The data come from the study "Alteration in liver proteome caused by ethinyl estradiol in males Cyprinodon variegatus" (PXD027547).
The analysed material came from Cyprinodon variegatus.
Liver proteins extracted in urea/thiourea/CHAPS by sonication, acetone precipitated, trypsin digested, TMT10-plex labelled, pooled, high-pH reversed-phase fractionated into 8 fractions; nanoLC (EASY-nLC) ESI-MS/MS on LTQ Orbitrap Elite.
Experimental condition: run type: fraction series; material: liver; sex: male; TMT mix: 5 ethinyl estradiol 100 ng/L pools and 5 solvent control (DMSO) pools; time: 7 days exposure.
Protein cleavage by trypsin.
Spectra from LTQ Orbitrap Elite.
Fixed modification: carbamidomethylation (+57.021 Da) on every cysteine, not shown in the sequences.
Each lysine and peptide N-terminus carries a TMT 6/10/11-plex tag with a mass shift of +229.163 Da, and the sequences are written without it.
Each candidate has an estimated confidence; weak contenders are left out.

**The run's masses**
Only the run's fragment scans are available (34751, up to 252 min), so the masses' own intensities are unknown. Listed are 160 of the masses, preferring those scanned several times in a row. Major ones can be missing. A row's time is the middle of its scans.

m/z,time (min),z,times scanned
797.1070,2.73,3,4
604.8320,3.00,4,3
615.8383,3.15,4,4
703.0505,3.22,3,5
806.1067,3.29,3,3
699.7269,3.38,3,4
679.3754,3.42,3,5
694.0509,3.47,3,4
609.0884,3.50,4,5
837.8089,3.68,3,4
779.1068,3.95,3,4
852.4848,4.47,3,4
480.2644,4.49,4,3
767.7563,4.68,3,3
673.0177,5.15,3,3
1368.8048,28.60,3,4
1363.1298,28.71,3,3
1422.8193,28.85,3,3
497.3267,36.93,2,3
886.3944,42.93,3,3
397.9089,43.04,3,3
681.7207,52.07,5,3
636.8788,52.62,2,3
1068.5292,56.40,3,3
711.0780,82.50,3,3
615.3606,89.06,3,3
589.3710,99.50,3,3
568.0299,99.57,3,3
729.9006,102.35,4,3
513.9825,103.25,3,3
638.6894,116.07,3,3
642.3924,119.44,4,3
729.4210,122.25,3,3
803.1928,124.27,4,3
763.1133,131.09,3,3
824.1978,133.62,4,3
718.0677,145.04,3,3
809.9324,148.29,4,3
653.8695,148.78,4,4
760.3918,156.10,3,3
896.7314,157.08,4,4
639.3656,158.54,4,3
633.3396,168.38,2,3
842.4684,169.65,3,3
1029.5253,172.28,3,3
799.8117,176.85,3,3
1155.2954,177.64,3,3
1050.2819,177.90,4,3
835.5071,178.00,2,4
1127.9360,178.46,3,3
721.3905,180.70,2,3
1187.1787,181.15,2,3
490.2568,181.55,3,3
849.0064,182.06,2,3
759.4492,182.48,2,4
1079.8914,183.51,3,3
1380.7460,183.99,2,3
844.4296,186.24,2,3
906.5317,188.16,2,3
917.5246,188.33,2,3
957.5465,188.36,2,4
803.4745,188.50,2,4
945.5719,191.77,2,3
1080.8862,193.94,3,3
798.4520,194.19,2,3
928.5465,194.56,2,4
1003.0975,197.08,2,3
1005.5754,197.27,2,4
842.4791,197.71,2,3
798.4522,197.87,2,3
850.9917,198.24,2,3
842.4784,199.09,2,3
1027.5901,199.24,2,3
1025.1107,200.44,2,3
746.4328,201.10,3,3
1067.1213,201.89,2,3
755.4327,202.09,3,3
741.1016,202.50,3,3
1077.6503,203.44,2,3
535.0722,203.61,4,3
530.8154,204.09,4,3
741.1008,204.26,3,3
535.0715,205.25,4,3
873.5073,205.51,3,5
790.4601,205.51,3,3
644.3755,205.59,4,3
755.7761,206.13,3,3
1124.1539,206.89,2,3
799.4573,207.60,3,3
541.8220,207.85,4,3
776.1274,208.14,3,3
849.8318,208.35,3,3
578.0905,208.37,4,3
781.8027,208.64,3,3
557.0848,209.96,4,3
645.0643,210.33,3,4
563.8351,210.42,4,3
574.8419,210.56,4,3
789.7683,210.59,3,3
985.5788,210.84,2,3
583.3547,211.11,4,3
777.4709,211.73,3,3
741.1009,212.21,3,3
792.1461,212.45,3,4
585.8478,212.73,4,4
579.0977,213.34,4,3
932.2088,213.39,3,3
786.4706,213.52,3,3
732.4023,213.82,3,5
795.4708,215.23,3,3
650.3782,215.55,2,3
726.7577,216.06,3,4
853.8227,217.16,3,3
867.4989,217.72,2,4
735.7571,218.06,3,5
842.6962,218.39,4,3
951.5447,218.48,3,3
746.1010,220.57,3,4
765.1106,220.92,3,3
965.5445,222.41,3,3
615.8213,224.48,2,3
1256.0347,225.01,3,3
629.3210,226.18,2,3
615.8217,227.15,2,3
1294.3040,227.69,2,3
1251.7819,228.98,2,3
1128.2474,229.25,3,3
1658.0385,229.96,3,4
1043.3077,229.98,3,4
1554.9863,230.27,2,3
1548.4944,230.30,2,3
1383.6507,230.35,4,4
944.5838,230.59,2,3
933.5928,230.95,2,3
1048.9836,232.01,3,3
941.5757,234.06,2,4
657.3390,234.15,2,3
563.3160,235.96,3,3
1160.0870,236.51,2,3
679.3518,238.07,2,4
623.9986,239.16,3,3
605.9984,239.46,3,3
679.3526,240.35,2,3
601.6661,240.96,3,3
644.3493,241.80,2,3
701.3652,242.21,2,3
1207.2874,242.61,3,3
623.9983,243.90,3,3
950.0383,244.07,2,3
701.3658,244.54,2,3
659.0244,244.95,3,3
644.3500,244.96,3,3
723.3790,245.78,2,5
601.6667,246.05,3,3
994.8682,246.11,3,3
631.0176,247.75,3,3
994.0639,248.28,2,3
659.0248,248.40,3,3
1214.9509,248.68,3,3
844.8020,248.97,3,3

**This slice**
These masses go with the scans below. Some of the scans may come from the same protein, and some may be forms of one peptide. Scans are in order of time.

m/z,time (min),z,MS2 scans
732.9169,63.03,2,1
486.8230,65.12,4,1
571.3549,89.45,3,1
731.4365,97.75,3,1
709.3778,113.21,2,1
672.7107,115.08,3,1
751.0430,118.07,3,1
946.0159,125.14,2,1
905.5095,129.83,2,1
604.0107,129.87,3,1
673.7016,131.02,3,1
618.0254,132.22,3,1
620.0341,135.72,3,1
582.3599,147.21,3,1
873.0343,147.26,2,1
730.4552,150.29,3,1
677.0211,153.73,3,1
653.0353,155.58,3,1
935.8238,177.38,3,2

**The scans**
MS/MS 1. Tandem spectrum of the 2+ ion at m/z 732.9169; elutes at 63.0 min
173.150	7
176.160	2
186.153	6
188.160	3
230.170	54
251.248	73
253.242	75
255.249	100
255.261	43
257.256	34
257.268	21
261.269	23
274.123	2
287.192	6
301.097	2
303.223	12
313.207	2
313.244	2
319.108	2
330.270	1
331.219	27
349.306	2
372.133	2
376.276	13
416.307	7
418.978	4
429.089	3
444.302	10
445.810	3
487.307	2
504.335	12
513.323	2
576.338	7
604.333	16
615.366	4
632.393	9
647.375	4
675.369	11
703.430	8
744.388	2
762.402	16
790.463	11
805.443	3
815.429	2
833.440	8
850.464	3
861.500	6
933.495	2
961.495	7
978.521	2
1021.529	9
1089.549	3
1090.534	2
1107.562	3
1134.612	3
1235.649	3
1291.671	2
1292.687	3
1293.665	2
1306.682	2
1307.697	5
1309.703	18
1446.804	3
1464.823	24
Candidate: TICASAQQK
Posterior probability: 99%
Fragment ions: y(1) at 376.276, y(2) at 504.335, y(3) at 632.393, y(4) at 703.430, y(5) at 790.463, y(6) at 861.500, y(7) at 1021.529, y(8) at 1134.612, b(1) at 331.219, b(2) at 444.302, b(3) at 604.333, b(4) at 675.369, b(5) at 762.402, b(6) at 833.440, b(7) at 961.495, b(8) at 1089.549, y(2)-NH3 at 487.307, y(3)-NH3 at 615.366, b(5)-H2O at 744.388, b(6)-H2O at 815.429, a(1) at 303.223, a(2) at 416.307, a(3) at 576.338, a(4) at 647.375, a(6) at 805.443, precursor at 1464.823, int(CAS-H2O) at 301.097, int(CAS) at 319.108, whole tag at 230.170

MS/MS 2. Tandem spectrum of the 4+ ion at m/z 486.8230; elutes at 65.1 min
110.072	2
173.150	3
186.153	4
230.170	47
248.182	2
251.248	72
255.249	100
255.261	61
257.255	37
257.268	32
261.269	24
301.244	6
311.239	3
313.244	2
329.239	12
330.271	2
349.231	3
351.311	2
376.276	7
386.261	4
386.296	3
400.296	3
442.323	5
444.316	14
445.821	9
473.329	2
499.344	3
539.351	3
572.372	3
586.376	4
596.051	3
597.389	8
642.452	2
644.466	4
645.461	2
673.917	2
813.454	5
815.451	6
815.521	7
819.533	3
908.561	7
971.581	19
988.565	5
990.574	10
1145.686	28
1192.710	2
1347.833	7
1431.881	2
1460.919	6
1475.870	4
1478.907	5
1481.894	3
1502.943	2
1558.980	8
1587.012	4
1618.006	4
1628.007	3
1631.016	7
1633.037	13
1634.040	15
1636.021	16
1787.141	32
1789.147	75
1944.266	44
Candidate: VIKPEEGKK
Posterior probability: 50%
Fragment ions: y(1) at 376.276, y(6) at 1145.686, y(7) at 1502.943, y(8)+++ at 539.351, b(1) at 329.239, b(2) at 442.323, b(3)++ at 400.296, a(1) at 301.244, precursor at 1944.266, whole tag at 230.170

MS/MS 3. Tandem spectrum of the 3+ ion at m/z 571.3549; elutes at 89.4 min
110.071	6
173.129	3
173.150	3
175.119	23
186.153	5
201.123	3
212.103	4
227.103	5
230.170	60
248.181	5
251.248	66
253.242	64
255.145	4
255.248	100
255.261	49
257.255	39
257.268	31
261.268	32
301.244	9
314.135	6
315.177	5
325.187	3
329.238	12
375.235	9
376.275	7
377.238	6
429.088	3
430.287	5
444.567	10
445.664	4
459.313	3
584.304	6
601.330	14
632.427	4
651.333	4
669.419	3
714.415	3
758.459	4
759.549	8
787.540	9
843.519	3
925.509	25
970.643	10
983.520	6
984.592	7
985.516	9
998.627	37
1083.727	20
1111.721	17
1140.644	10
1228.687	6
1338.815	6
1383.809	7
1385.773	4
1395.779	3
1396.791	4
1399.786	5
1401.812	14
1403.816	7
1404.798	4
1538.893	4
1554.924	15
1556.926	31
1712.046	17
Candidate: VTKPNIPESIR
Posterior probability: 99%
Fragment ions: y(1) at 175.119, y(3) at 375.235, y(5) at 601.330, y(6) at 714.415, y(8) at 925.509, y(10) at 1383.809, b(1) at 329.238, b(2) at 430.287, b(3) at 787.540, b(6) at 1111.721, b(8)++ at 669.419, y(5)-NH3 at 584.304, a(1) at 301.244, a(3) at 759.549, a(6) at 1083.727, precursor at 1712.046, int(PES) at 314.135, int(PNI) at 325.187, whole tag at 230.170

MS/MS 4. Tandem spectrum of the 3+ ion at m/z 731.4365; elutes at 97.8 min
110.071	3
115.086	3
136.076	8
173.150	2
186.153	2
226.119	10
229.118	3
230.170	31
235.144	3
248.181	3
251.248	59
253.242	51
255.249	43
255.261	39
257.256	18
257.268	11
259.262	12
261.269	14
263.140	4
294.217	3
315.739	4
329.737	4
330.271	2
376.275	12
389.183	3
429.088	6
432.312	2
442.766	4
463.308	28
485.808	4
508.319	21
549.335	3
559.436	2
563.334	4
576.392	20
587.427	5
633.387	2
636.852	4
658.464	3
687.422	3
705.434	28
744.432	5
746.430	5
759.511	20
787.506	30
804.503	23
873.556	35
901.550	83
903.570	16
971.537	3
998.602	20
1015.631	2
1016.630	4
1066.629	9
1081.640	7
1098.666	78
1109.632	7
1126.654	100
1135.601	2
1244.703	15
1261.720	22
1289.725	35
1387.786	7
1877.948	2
Candidate: KAENPQYVVELSK
Posterior probability: 99%
Fragment ions: y(1) at 376.275, y(2) at 463.308, y(3) at 576.392, y(4) at 705.434, y(5) at 804.503, y(6) at 903.570, y(7) at 1066.629, b(1) at 587.427, b(1)++ at 294.217, b(2) at 658.464, b(2)++ at 329.737, b(3) at 787.506, b(4) at 901.550, b(5) at 998.602, b(6) at 1126.654, b(7) at 1289.725, b(9)++ at 744.432, y(4)-H2O at 687.422, y(10)-H2O at 1387.786, b(4)-NH3++ at 442.766, b(6)-NH3 at 1109.632, b(7)-NH3++ at 636.852, a(1) at 559.436, a(3) at 759.511, a(4) at 873.556, a(6) at 1098.666, int(PQ) at 226.119, int(VE) at 229.118, int(YV-CO) at 235.144, int(YV) at 263.140, int(PQY) at 389.183, imm Y at 136.076, whole tag at 230.170

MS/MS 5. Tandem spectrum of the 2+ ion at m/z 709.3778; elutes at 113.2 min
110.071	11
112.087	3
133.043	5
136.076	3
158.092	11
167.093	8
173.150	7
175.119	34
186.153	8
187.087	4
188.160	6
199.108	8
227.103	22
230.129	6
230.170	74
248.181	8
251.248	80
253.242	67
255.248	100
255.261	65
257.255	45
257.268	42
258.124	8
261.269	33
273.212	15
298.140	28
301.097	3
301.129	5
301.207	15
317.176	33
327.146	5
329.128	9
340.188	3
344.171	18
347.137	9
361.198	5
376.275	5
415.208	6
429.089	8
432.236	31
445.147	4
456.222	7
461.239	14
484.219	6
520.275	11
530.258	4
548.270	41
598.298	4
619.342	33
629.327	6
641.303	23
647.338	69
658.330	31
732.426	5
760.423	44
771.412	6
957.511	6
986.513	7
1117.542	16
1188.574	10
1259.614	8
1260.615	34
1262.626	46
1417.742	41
Candidate: ACSVIPEAWR
Posterior probability: 99%
Fragment ions: y(1) at 175.119, y(2) at 361.198, y(3) at 432.236, y(5) at 658.330, y(6) at 771.412, y(8) at 957.511, y(9) at 1117.542, b(1) at 301.207, b(2) at 461.239, b(3) at 548.270, b(4) at 647.338, b(5) at 760.423, b(7) at 986.513, y(1)-NH3 at 158.092, y(2)-NH3 at 344.171, y(3)-NH3 at 415.208, y(5)-NH3 at 641.303, b(3)-H2O at 530.258, b(4)-H2O at 629.327, a(1) at 273.212, a(3) at 520.275, a(4) at 619.342, a(5) at 732.426, precursor at 1417.742, int(PEA) at 298.140, int(CSV-H2O) at 329.128, int(IPE) at 340.188, int(CSV) at 347.137, int(PEAW) at 484.219, imm R-NH3 at 112.087, imm C(cam) at 133.043, whole tag at 230.170

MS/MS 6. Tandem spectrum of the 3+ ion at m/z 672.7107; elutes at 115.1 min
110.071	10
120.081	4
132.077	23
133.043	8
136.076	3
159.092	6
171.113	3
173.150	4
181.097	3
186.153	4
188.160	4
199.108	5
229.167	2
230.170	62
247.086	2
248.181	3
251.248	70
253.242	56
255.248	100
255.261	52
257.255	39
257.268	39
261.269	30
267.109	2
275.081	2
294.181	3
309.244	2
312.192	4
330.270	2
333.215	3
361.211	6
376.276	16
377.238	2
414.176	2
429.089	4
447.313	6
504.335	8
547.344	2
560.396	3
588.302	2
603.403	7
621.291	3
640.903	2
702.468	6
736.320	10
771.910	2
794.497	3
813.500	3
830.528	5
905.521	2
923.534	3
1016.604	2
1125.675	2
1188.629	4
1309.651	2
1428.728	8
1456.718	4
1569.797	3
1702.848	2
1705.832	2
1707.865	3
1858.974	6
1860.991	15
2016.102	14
Candidate: MMEDKESFLAK
Posterior probability: 90%
Fragment ions: y(1) at 376.276, y(2) at 447.313, y(3) at 560.396, y(5) at 794.497, y(6) at 923.534, y(7)++ at 640.903, b(1) at 361.211, b(3) at 621.291, b(4) at 736.320, b(7) at 1309.651, b(8) at 1456.718, b(9) at 1569.797, y(6)-H2O at 905.521, a(1) at 333.215, a(8) at 1428.728, precursor at 2016.102, imm F at 120.081, whole tag at 230.170

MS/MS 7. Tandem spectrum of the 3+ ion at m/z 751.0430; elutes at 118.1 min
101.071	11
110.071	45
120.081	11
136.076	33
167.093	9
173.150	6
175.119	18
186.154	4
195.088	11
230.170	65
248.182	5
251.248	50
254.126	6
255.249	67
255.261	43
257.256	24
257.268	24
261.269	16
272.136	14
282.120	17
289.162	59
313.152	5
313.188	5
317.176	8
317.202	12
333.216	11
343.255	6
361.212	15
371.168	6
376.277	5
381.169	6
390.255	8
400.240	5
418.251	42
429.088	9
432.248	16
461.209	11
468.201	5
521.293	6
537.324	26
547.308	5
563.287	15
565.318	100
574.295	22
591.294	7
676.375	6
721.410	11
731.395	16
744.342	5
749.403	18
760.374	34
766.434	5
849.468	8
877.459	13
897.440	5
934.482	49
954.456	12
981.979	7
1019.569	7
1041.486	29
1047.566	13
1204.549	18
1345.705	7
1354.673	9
Candidate: STFPSQGLYSGHWLGDNR
Posterior probability: 99%
Fragment ions: y(1) at 175.119, y(2) at 289.162, y(4) at 461.209, y(5) at 574.295, y(6) at 760.374, y(7) at 897.440, y(8) at 954.456, y(9) at 1041.486, y(10) at 1204.549, b(1) at 317.202, b(2) at 418.251, b(3) at 565.318, b(5) at 749.403, b(6) at 877.459, b(7) at 934.482, b(8) at 1047.566, b(11) at 1354.673, b(16)++ at 981.979, y(2)-NH3 at 272.136, b(2)-H2O at 400.240, b(3)-H2O at 547.308, b(5)-H2O at 731.395, a(2) at 390.255, a(3) at 537.324, a(5) at 721.410, a(6) at 849.468, a(8) at 1019.569, int(GH-CO) at 167.093, int(GH) at 195.088, int(SGH) at 282.120, int(PSQ) at 313.152, int(GHW) at 381.169, int(SGHW) at 468.201, imm Q at 101.071, imm H at 110.071, imm F at 120.081, imm Y at 136.076, whole tag at 230.170

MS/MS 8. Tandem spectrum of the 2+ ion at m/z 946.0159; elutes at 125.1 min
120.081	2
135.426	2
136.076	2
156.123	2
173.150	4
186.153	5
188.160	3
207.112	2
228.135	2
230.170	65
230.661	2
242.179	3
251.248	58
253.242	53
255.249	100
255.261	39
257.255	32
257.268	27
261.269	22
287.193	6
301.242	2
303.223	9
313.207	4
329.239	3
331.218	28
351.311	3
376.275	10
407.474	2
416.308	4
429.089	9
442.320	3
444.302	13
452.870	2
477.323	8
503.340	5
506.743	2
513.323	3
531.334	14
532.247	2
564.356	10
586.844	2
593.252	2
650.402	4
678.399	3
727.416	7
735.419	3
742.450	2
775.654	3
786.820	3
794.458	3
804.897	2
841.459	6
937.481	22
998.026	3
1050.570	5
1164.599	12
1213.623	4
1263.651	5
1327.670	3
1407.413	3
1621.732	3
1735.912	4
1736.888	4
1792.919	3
Candidate: TLSFGSDLNYSTK
Posterior probability: 99%
Fragment ions: y(1) at 376.275, y(2) at 477.323, y(3) at 564.356, y(4) at 727.416, y(5) at 841.459, y(9) at 1213.623, b(1) at 331.218, b(2) at 444.302, b(3) at 531.334, b(4) at 678.399, b(5) at 735.419, b(7) at 937.481, b(8) at 1050.570, b(9) at 1164.599, b(10) at 1327.670, b(3)-H2O at 513.323, a(1) at 303.223, a(2) at 416.308, a(3) at 503.340, a(4) at 650.402, imm F at 120.081, imm Y at 136.076, whole tag at 230.170

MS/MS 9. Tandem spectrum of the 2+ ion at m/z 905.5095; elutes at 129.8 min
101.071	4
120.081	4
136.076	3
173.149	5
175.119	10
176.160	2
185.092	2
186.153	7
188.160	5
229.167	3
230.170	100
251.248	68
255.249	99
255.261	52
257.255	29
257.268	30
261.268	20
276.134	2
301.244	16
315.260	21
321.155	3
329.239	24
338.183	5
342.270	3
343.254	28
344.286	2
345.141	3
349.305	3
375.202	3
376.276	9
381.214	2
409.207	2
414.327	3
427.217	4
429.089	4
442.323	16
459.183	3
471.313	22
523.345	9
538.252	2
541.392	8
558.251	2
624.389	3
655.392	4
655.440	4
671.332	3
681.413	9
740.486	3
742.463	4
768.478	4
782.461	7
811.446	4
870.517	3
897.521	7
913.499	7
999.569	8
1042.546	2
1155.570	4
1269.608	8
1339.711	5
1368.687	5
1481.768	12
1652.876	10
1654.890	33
Candidate: VLVNSQEVQFVYR
Posterior probability: 99%
Fragment ions: y(1) at 175.119, y(2) at 338.183, y(6) at 811.446, y(9) at 1155.570, y(10) at 1269.608, y(11) at 1368.687, y(12) at 1481.768, b(1) at 329.239, b(2) at 442.323, b(3) at 541.392, b(4) at 655.440, b(5) at 742.463, b(6) at 870.517, b(7) at 999.569, y(2)-NH3 at 321.155, a(1) at 301.244, a(2) at 414.327, imm Q at 101.071, imm F at 120.081, imm Y at 136.076, whole tag at 230.170

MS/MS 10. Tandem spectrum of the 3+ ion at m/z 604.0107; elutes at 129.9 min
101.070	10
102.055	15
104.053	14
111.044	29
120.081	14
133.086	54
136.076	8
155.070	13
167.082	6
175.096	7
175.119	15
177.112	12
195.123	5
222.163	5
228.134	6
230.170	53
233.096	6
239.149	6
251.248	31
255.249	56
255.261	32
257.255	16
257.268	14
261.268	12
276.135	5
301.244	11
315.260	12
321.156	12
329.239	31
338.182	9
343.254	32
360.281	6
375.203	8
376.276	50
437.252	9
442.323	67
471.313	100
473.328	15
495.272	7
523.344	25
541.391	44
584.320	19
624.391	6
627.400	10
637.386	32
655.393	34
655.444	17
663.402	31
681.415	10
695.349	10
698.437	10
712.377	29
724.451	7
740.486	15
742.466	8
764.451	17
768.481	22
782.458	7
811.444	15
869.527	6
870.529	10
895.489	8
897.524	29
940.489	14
The same neutral mass as scan 9, in a different charge state and at about the same time. The peaks in common include that scan's b(1), b(2), b(3), b(5), b(6), y(1), y(2) and y(6).
Candidate: VLVNSQEVQFVYR
Posterior probability: 99%
Fragment ions: y(1) at 175.119, y(2) at 338.182, y(3) at 437.252, y(4) at 584.320, y(5) at 712.377, y(6) at 811.444, y(7) at 940.489, b(1) at 329.239, b(2) at 442.323, b(3) at 541.391, b(5) at 742.466, b(6) at 870.529, y(2)-NH3 at 321.156, y(5)-NH3 at 695.349, b(5)-H2O at 724.451, a(1) at 301.244, int(VQF) at 375.203, imm Q at 101.070, imm E at 102.055, imm F at 120.081, imm Y at 136.076, whole tag at 230.170

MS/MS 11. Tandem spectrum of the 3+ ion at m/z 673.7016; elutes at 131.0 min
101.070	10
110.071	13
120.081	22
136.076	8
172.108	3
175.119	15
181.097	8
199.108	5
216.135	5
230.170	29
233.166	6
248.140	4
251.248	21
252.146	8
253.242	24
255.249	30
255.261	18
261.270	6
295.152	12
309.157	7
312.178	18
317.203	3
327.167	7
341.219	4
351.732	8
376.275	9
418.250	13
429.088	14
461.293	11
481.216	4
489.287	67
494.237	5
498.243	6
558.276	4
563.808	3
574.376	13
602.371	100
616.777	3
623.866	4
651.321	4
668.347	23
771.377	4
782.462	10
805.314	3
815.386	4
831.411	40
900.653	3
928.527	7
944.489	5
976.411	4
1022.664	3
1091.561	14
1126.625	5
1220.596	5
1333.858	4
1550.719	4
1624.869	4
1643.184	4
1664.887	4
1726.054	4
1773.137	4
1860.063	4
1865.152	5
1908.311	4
Candidate: STALPTQFIYGLGEHR
Posterior probability: 99%
Fragment ions: y(1) at 175.119, y(2) at 312.178, y(4) at 498.243, y(6) at 668.347, y(7) at 831.411, y(8) at 944.489, y(9) at 1091.561, b(1) at 317.203, b(2) at 418.250, b(3) at 489.287, b(4) at 602.371, b(7) at 928.527, y(2)-NH3 at 295.152, y(4)-NH3 at 481.216, y(6)-NH3 at 651.321, b(6)-H2O at 782.462, a(3) at 461.293, a(4) at 574.376, int(PT-H2O) at 181.097, int(PT) at 199.108, int(PTQ-H2O) at 309.157, int(PTQ) at 327.167, imm Q at 101.070, imm H at 110.071, imm F at 120.081, imm Y at 136.076, whole tag at 230.170

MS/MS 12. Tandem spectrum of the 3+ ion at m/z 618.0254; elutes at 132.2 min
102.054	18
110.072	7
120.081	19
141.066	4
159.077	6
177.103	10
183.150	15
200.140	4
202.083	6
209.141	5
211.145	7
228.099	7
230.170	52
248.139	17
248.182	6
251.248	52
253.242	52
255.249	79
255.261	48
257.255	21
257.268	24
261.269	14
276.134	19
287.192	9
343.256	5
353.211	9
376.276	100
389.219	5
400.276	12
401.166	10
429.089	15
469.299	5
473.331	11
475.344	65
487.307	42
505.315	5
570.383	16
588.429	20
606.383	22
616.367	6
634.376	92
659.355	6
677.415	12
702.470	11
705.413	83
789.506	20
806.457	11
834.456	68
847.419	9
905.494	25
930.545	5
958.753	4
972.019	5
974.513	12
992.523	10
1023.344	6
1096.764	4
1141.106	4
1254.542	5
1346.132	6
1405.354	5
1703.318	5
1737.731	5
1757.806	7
Candidate: GLSFAEASASNLVK
Posterior probability: 99%
Fragment ions: y(1) at 376.276, y(2) at 475.344, y(3) at 588.429, y(4) at 702.470, y(5) at 789.506, b(1) at 287.192, b(2) at 400.276, b(3) at 487.307, b(4) at 634.376, b(5) at 705.413, b(6) at 834.456, b(7) at 905.494, b(8) at 992.523, y(7)-NH3 at 930.545, b(3)-H2O at 469.299, b(4)-H2O at 616.367, b(8)-H2O at 974.513, a(4) at 606.383, a(5) at 677.415, a(6) at 806.457, int(AS-H2O) at 141.066, int(AS) at 159.077, int(SN) at 202.083, imm E at 102.054, imm F at 120.081, whole tag at 230.170

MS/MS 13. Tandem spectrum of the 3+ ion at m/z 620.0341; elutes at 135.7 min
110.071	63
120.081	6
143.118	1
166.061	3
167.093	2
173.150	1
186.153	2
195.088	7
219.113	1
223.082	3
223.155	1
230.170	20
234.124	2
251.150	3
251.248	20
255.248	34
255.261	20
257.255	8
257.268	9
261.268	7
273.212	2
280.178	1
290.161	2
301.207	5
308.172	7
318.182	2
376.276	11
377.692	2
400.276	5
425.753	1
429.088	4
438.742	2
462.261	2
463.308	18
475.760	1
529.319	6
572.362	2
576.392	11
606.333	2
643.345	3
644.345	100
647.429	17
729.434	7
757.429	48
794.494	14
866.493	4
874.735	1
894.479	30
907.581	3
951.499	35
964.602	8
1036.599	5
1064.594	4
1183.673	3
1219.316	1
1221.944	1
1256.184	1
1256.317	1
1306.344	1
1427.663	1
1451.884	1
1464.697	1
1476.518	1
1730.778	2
Candidate: AVEDIHGLFALSK
Posterior probability: 99%
Fragment ions: y(1) at 376.276, y(2) at 463.308, y(3) at 576.392, y(4) at 647.429, y(5) at 794.494, y(6) at 907.581, y(7) at 964.602, b(1) at 301.207, b(2) at 400.276, b(3) at 529.319, b(4) at 644.345, b(5) at 757.429, b(6) at 894.479, b(8) at 1064.594, b(9)++ at 606.333, y(2)-H2O++ at 223.155, b(6)-H2O++ at 438.742, a(1) at 273.212, a(5) at 729.434, a(6) at 866.493, a(8) at 1036.599, int(HG-CO) at 167.093, int(HG) at 195.088, int(FA) at 219.113, int(IH) at 251.150, int(IHG) at 308.172, int(GLF) at 318.182, imm H at 110.071, imm F at 120.081, whole tag at 230.170

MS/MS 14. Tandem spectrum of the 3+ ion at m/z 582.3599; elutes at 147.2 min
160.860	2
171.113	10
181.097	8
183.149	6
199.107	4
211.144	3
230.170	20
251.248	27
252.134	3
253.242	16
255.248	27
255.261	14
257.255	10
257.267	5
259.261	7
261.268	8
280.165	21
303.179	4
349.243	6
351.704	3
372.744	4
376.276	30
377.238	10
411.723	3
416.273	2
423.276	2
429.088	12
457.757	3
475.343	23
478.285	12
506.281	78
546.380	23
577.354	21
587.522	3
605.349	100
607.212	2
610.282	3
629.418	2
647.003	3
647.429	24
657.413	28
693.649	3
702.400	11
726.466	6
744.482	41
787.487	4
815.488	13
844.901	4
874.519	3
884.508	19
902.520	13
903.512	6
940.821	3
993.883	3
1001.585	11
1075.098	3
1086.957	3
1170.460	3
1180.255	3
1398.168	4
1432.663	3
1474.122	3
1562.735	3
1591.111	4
Candidate: FEVPISVPTAVK
Posterior probability: 99%
Fragment ions: y(1) at 376.276, y(2) at 475.343, y(3) at 546.380, y(4) at 647.429, y(5) at 744.482, y(5)++ at 372.744, b(1) at 377.238, b(2) at 506.281, b(3) at 605.349, b(4) at 702.400, b(5) at 815.488, b(6) at 902.520, b(7) at 1001.585, y(4)-H2O at 629.418, y(5)-H2O at 726.466, b(6)-H2O at 884.508, a(1) at 349.243, a(2) at 478.285, a(3) at 577.354, a(5) at 787.487, a(6) at 874.519, int(AV) at 171.113, int(PT-H2O) at 181.097, int(PI-CO) at 183.149, int(PT) at 199.107, int(PI) at 211.144, whole tag at 230.170

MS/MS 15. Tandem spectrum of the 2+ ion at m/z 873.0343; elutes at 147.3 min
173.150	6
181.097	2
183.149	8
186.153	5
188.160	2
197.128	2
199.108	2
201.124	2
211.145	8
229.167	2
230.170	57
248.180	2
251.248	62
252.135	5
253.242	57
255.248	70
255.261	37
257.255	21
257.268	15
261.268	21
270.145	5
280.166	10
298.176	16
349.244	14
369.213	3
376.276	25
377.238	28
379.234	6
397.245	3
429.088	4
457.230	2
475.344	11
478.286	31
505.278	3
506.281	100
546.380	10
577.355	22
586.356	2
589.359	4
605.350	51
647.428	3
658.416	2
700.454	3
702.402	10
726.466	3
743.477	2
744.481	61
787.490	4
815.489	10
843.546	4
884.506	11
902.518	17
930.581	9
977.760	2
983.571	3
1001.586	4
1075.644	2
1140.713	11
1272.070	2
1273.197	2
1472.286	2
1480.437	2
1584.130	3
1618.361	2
Same neutral mass as scan 14, at another charge and at about the same time. Recurring here: that scan's b(5), b(6), b(7), y(1), y(2), y(3), y(4) and y(5).
Candidate: FEVPISVPTAVK
Posterior probability: 99%
Fragment ions: y(1) at 376.276, y(2) at 475.344, y(3) at 546.380, y(4) at 647.428, y(5) at 744.481, y(6) at 843.546, y(7) at 930.581, y(9) at 1140.713, b(1) at 377.238, b(2) at 506.281, b(3) at 605.350, b(4) at 702.402, b(5) at 815.489, b(6) at 902.518, b(7) at 1001.586, y(5)-H2O at 726.466, b(6)-H2O at 884.506, b(7)-H2O at 983.571, a(1) at 349.244, a(2) at 478.286, a(3) at 577.355, a(5) at 787.490, int(PT-H2O) at 181.097, int(PI-CO) at 183.149, int(VP) at 197.128, int(PT) at 199.108, int(IS) at 201.124, int(PI) at 211.145, int(PTA-H2O) at 252.135, int(PTA) at 270.145, int(PIS-H2O) at 280.166, int(PIS) at 298.176, int(VPTA) at 369.213, int(VPIS) at 397.245, whole tag at 230.170

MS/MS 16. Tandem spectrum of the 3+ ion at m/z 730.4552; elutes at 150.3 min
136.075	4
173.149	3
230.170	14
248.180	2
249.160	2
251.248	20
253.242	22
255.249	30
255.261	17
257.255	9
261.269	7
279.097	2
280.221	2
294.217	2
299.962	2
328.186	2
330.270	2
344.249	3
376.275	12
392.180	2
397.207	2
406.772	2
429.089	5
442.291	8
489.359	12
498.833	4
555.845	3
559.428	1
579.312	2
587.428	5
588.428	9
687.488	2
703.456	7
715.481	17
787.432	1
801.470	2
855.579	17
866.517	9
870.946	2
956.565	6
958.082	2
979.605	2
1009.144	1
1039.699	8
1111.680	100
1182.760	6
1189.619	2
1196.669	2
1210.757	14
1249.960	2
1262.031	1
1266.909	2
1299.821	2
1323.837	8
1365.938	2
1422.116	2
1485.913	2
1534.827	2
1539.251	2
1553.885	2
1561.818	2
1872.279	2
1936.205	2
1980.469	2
Candidate: KQPALDVLYDVIK
Posterior probability: 99%
Fragment ions: y(1) at 376.275, y(2) at 489.359, y(3) at 588.428, y(4) at 703.456, y(5) at 866.517, y(6) at 979.605, b(1) at 587.428, b(1)++ at 294.217, b(2) at 715.481, b(3)++ at 406.772, b(4)++ at 442.291, b(5)++ at 498.833, b(6) at 1111.680, b(7) at 1210.757, b(8) at 1323.837, b(10)++ at 801.470, a(1) at 559.428, a(2) at 687.488, a(7) at 1182.760, int(YD) at 279.097, int(LDV) at 328.186, int(LYD) at 392.180, int(PALD) at 397.207, imm Y at 136.075, whole tag at 230.170

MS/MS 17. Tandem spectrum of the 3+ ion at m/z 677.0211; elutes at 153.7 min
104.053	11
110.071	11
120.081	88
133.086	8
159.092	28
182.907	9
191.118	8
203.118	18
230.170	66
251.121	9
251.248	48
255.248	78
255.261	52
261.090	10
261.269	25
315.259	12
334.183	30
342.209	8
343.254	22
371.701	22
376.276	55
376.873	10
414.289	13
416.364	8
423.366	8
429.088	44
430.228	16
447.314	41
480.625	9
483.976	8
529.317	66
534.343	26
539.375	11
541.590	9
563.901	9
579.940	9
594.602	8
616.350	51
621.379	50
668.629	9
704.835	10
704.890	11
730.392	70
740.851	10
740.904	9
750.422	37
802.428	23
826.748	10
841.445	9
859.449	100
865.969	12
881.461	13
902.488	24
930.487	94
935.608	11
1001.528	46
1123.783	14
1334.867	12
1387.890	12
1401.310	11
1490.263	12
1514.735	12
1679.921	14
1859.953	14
Candidate: LADSWGAAFMESSAK
Posterior probability: 99%
Fragment ions: y(1) at 376.276, y(2) at 447.314, y(3) at 534.343, y(4) at 621.379, y(5) at 750.422, y(6) at 881.461, b(1) at 343.254, b(2) at 414.289, b(3) at 529.317, b(4) at 616.350, b(5) at 802.428, b(6) at 859.449, b(7) at 930.487, b(8) at 1001.528, b(6)-H2O at 841.445, a(1) at 315.259, a(7) at 902.488, int(ME) at 261.090, imm M at 104.053, imm F at 120.081, imm W at 159.092, whole tag at 230.170

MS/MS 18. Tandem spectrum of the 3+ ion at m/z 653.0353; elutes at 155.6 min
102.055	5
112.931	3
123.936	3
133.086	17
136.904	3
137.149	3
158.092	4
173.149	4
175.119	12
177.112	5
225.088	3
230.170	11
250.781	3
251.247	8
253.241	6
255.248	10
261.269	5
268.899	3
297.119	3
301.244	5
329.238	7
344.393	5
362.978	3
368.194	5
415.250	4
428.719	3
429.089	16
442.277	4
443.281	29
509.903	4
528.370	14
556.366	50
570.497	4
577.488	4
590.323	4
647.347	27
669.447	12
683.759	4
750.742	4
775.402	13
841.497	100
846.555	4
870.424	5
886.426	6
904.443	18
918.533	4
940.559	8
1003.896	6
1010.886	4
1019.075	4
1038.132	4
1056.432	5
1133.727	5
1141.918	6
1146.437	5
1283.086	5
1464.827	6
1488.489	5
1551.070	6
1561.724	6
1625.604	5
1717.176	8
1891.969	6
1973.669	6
Candidate: VNIIGDVIEQGSTNLR
Posterior probability: 99%
Fragment ions: y(1) at 175.119, y(5) at 590.323, y(6) at 647.347, y(7) at 775.402, y(8) at 904.443, b(1) at 329.238, b(2) at 443.281, b(3) at 556.366, b(4) at 669.447, b(6) at 841.497, b(7) at 940.559, y(1)-NH3 at 158.092, y(8)-H2O at 886.426, a(1) at 301.244, a(3) at 528.370, imm E at 102.055, whole tag at 230.170

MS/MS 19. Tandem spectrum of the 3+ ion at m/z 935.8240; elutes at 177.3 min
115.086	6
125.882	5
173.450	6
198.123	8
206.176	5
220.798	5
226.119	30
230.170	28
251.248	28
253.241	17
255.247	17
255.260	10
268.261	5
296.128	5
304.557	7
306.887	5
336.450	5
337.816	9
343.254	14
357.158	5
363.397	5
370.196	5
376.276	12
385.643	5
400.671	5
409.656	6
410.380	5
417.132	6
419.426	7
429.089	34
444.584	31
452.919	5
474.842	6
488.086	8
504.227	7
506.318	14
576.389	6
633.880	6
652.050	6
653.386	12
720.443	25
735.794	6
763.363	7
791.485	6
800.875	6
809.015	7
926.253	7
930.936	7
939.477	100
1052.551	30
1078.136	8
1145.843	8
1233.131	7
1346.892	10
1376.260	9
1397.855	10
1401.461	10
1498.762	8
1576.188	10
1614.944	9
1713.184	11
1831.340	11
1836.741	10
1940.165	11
Candidate: IYFGNDIPQMFVDSGTAGSSIK
Posterior probability: 90%
Fragment ions: y(1) at 376.276, y(3) at 576.389, y(5) at 720.443, y(6) at 791.485, b(1) at 343.254, b(2) at 506.318, b(3) at 653.386, b(6) at 939.477, int(PQM) at 357.158, int(PQMF) at 504.227, whole tag at 230.170

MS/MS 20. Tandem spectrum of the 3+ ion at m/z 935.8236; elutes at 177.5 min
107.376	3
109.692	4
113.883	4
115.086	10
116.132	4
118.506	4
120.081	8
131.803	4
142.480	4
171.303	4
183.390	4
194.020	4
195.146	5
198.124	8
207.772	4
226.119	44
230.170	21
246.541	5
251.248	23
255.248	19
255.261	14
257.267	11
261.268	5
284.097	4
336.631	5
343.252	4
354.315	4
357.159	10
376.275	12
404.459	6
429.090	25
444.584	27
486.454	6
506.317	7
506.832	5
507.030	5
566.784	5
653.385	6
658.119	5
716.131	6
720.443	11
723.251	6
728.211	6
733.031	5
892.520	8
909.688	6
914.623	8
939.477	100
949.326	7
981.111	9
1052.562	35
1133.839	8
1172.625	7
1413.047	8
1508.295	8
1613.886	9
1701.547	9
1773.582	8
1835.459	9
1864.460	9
Same precursor as scan 19 and at about the same time. Shared peaks include that scan's b(1), b(2), b(3), b(6), y(1) and y(5).
Candidate: IYFGNDIPQMFVDSGTAGSSIK
Posterior probability: 90%
Fragment ions: y(1) at 376.275, y(5) at 720.443, y(7) at 892.520, b(1) at 343.252, b(2) at 506.317, b(3) at 653.385, b(6) at 939.477, b(7) at 1052.562, int(PQM) at 357.159, imm F at 120.081, whole tag at 230.170

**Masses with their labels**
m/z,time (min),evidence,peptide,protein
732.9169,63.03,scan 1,TICASAQQK,Alpha glucosidase 2 (A0A3Q2D1K1)
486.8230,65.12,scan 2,VIKPEEGKK (only a guess),"GTP-binding protein Rheb (A0A3Q2DLH3), if the peptide is right"
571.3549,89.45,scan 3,VTKPNIPESIR,ERLIN2
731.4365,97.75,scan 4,KAENPQYVVELSK,Alpha glucosidase 2 (A0A3Q2D1K1)
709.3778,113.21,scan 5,ACSVIPEAWR,Alpha glucosidase 2 (A0A3Q2D1K1)
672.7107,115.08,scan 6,MMEDKESFLAK,EIF3A
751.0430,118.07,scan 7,STFPSQGLYSGHWLGDNR,Alpha glucosidase 2 (A0A3Q2D1K1)
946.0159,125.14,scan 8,TLSFGSDLNYSTK,EIF3A
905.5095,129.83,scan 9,VLVNSQEVQFVYR,Alpha glucosidase 2 (A0A3Q2D1K1)
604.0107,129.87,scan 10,VLVNSQEVQFVYR,Alpha glucosidase 2 (A0A3Q2D1K1)
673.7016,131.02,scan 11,STALPTQFIYGLGEHR,Alpha glucosidase 2 (A0A3Q2D1K1)
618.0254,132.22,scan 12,GLSFAEASASNLVK,Adducin 3 (gamma) a (A0A3Q2EJY1)
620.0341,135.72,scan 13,AVEDIHGLFALSK,EIF3A
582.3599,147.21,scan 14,FEVPISVPTAVK,Alpha glucosidase 2 (A0A3Q2D1K1)
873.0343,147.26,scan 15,FEVPISVPTAVK,Alpha glucosidase 2 (A0A3Q2D1K1)
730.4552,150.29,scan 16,KQPALDVLYDVIK,EIF3A
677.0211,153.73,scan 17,LADSWGAAFMESSAK,GTP-binding protein Rheb (A0A3Q2DLH3)
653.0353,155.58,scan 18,VNIIGDVIEQGSTNLR,Adducin 3 (gamma) a (A0A3Q2EJY1)
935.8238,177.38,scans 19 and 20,IYFGNDIPQMFVDSGTAGSSIK,ERLIN2

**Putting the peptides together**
- Scans 1, 4, 5, 7, 9, 10, 11, 14 and 15: 7 peptides of Alpha glucosidase 2 (A0A3Q2D1K1). These scans cover residues 113-122, 228-252, 286-301, 593-601, 638-655 and 936-948 of its 971 residues.
- Scans 3, 19 and 20: 2 peptides of ER lipid raft associated 2 (ERLIN2, A0A3Q2DMK1). These scans cover residues 200-210 and 325-346 of its 362 residues.
- Scans 6, 8, 13 and 16: 4 peptides of Eukaryotic translation initiation factor 3 subunit A (EIF3A, A0A3Q2CF84). These scans cover residues 24-36, 252-264, 490-502 and 749-759 of its 1201 residues.
- Scans 12 and 18: 2 peptides of Adducin 3 (gamma) a (A0A3Q2EJY1). These scans cover residues 178-207 of its 684 residues.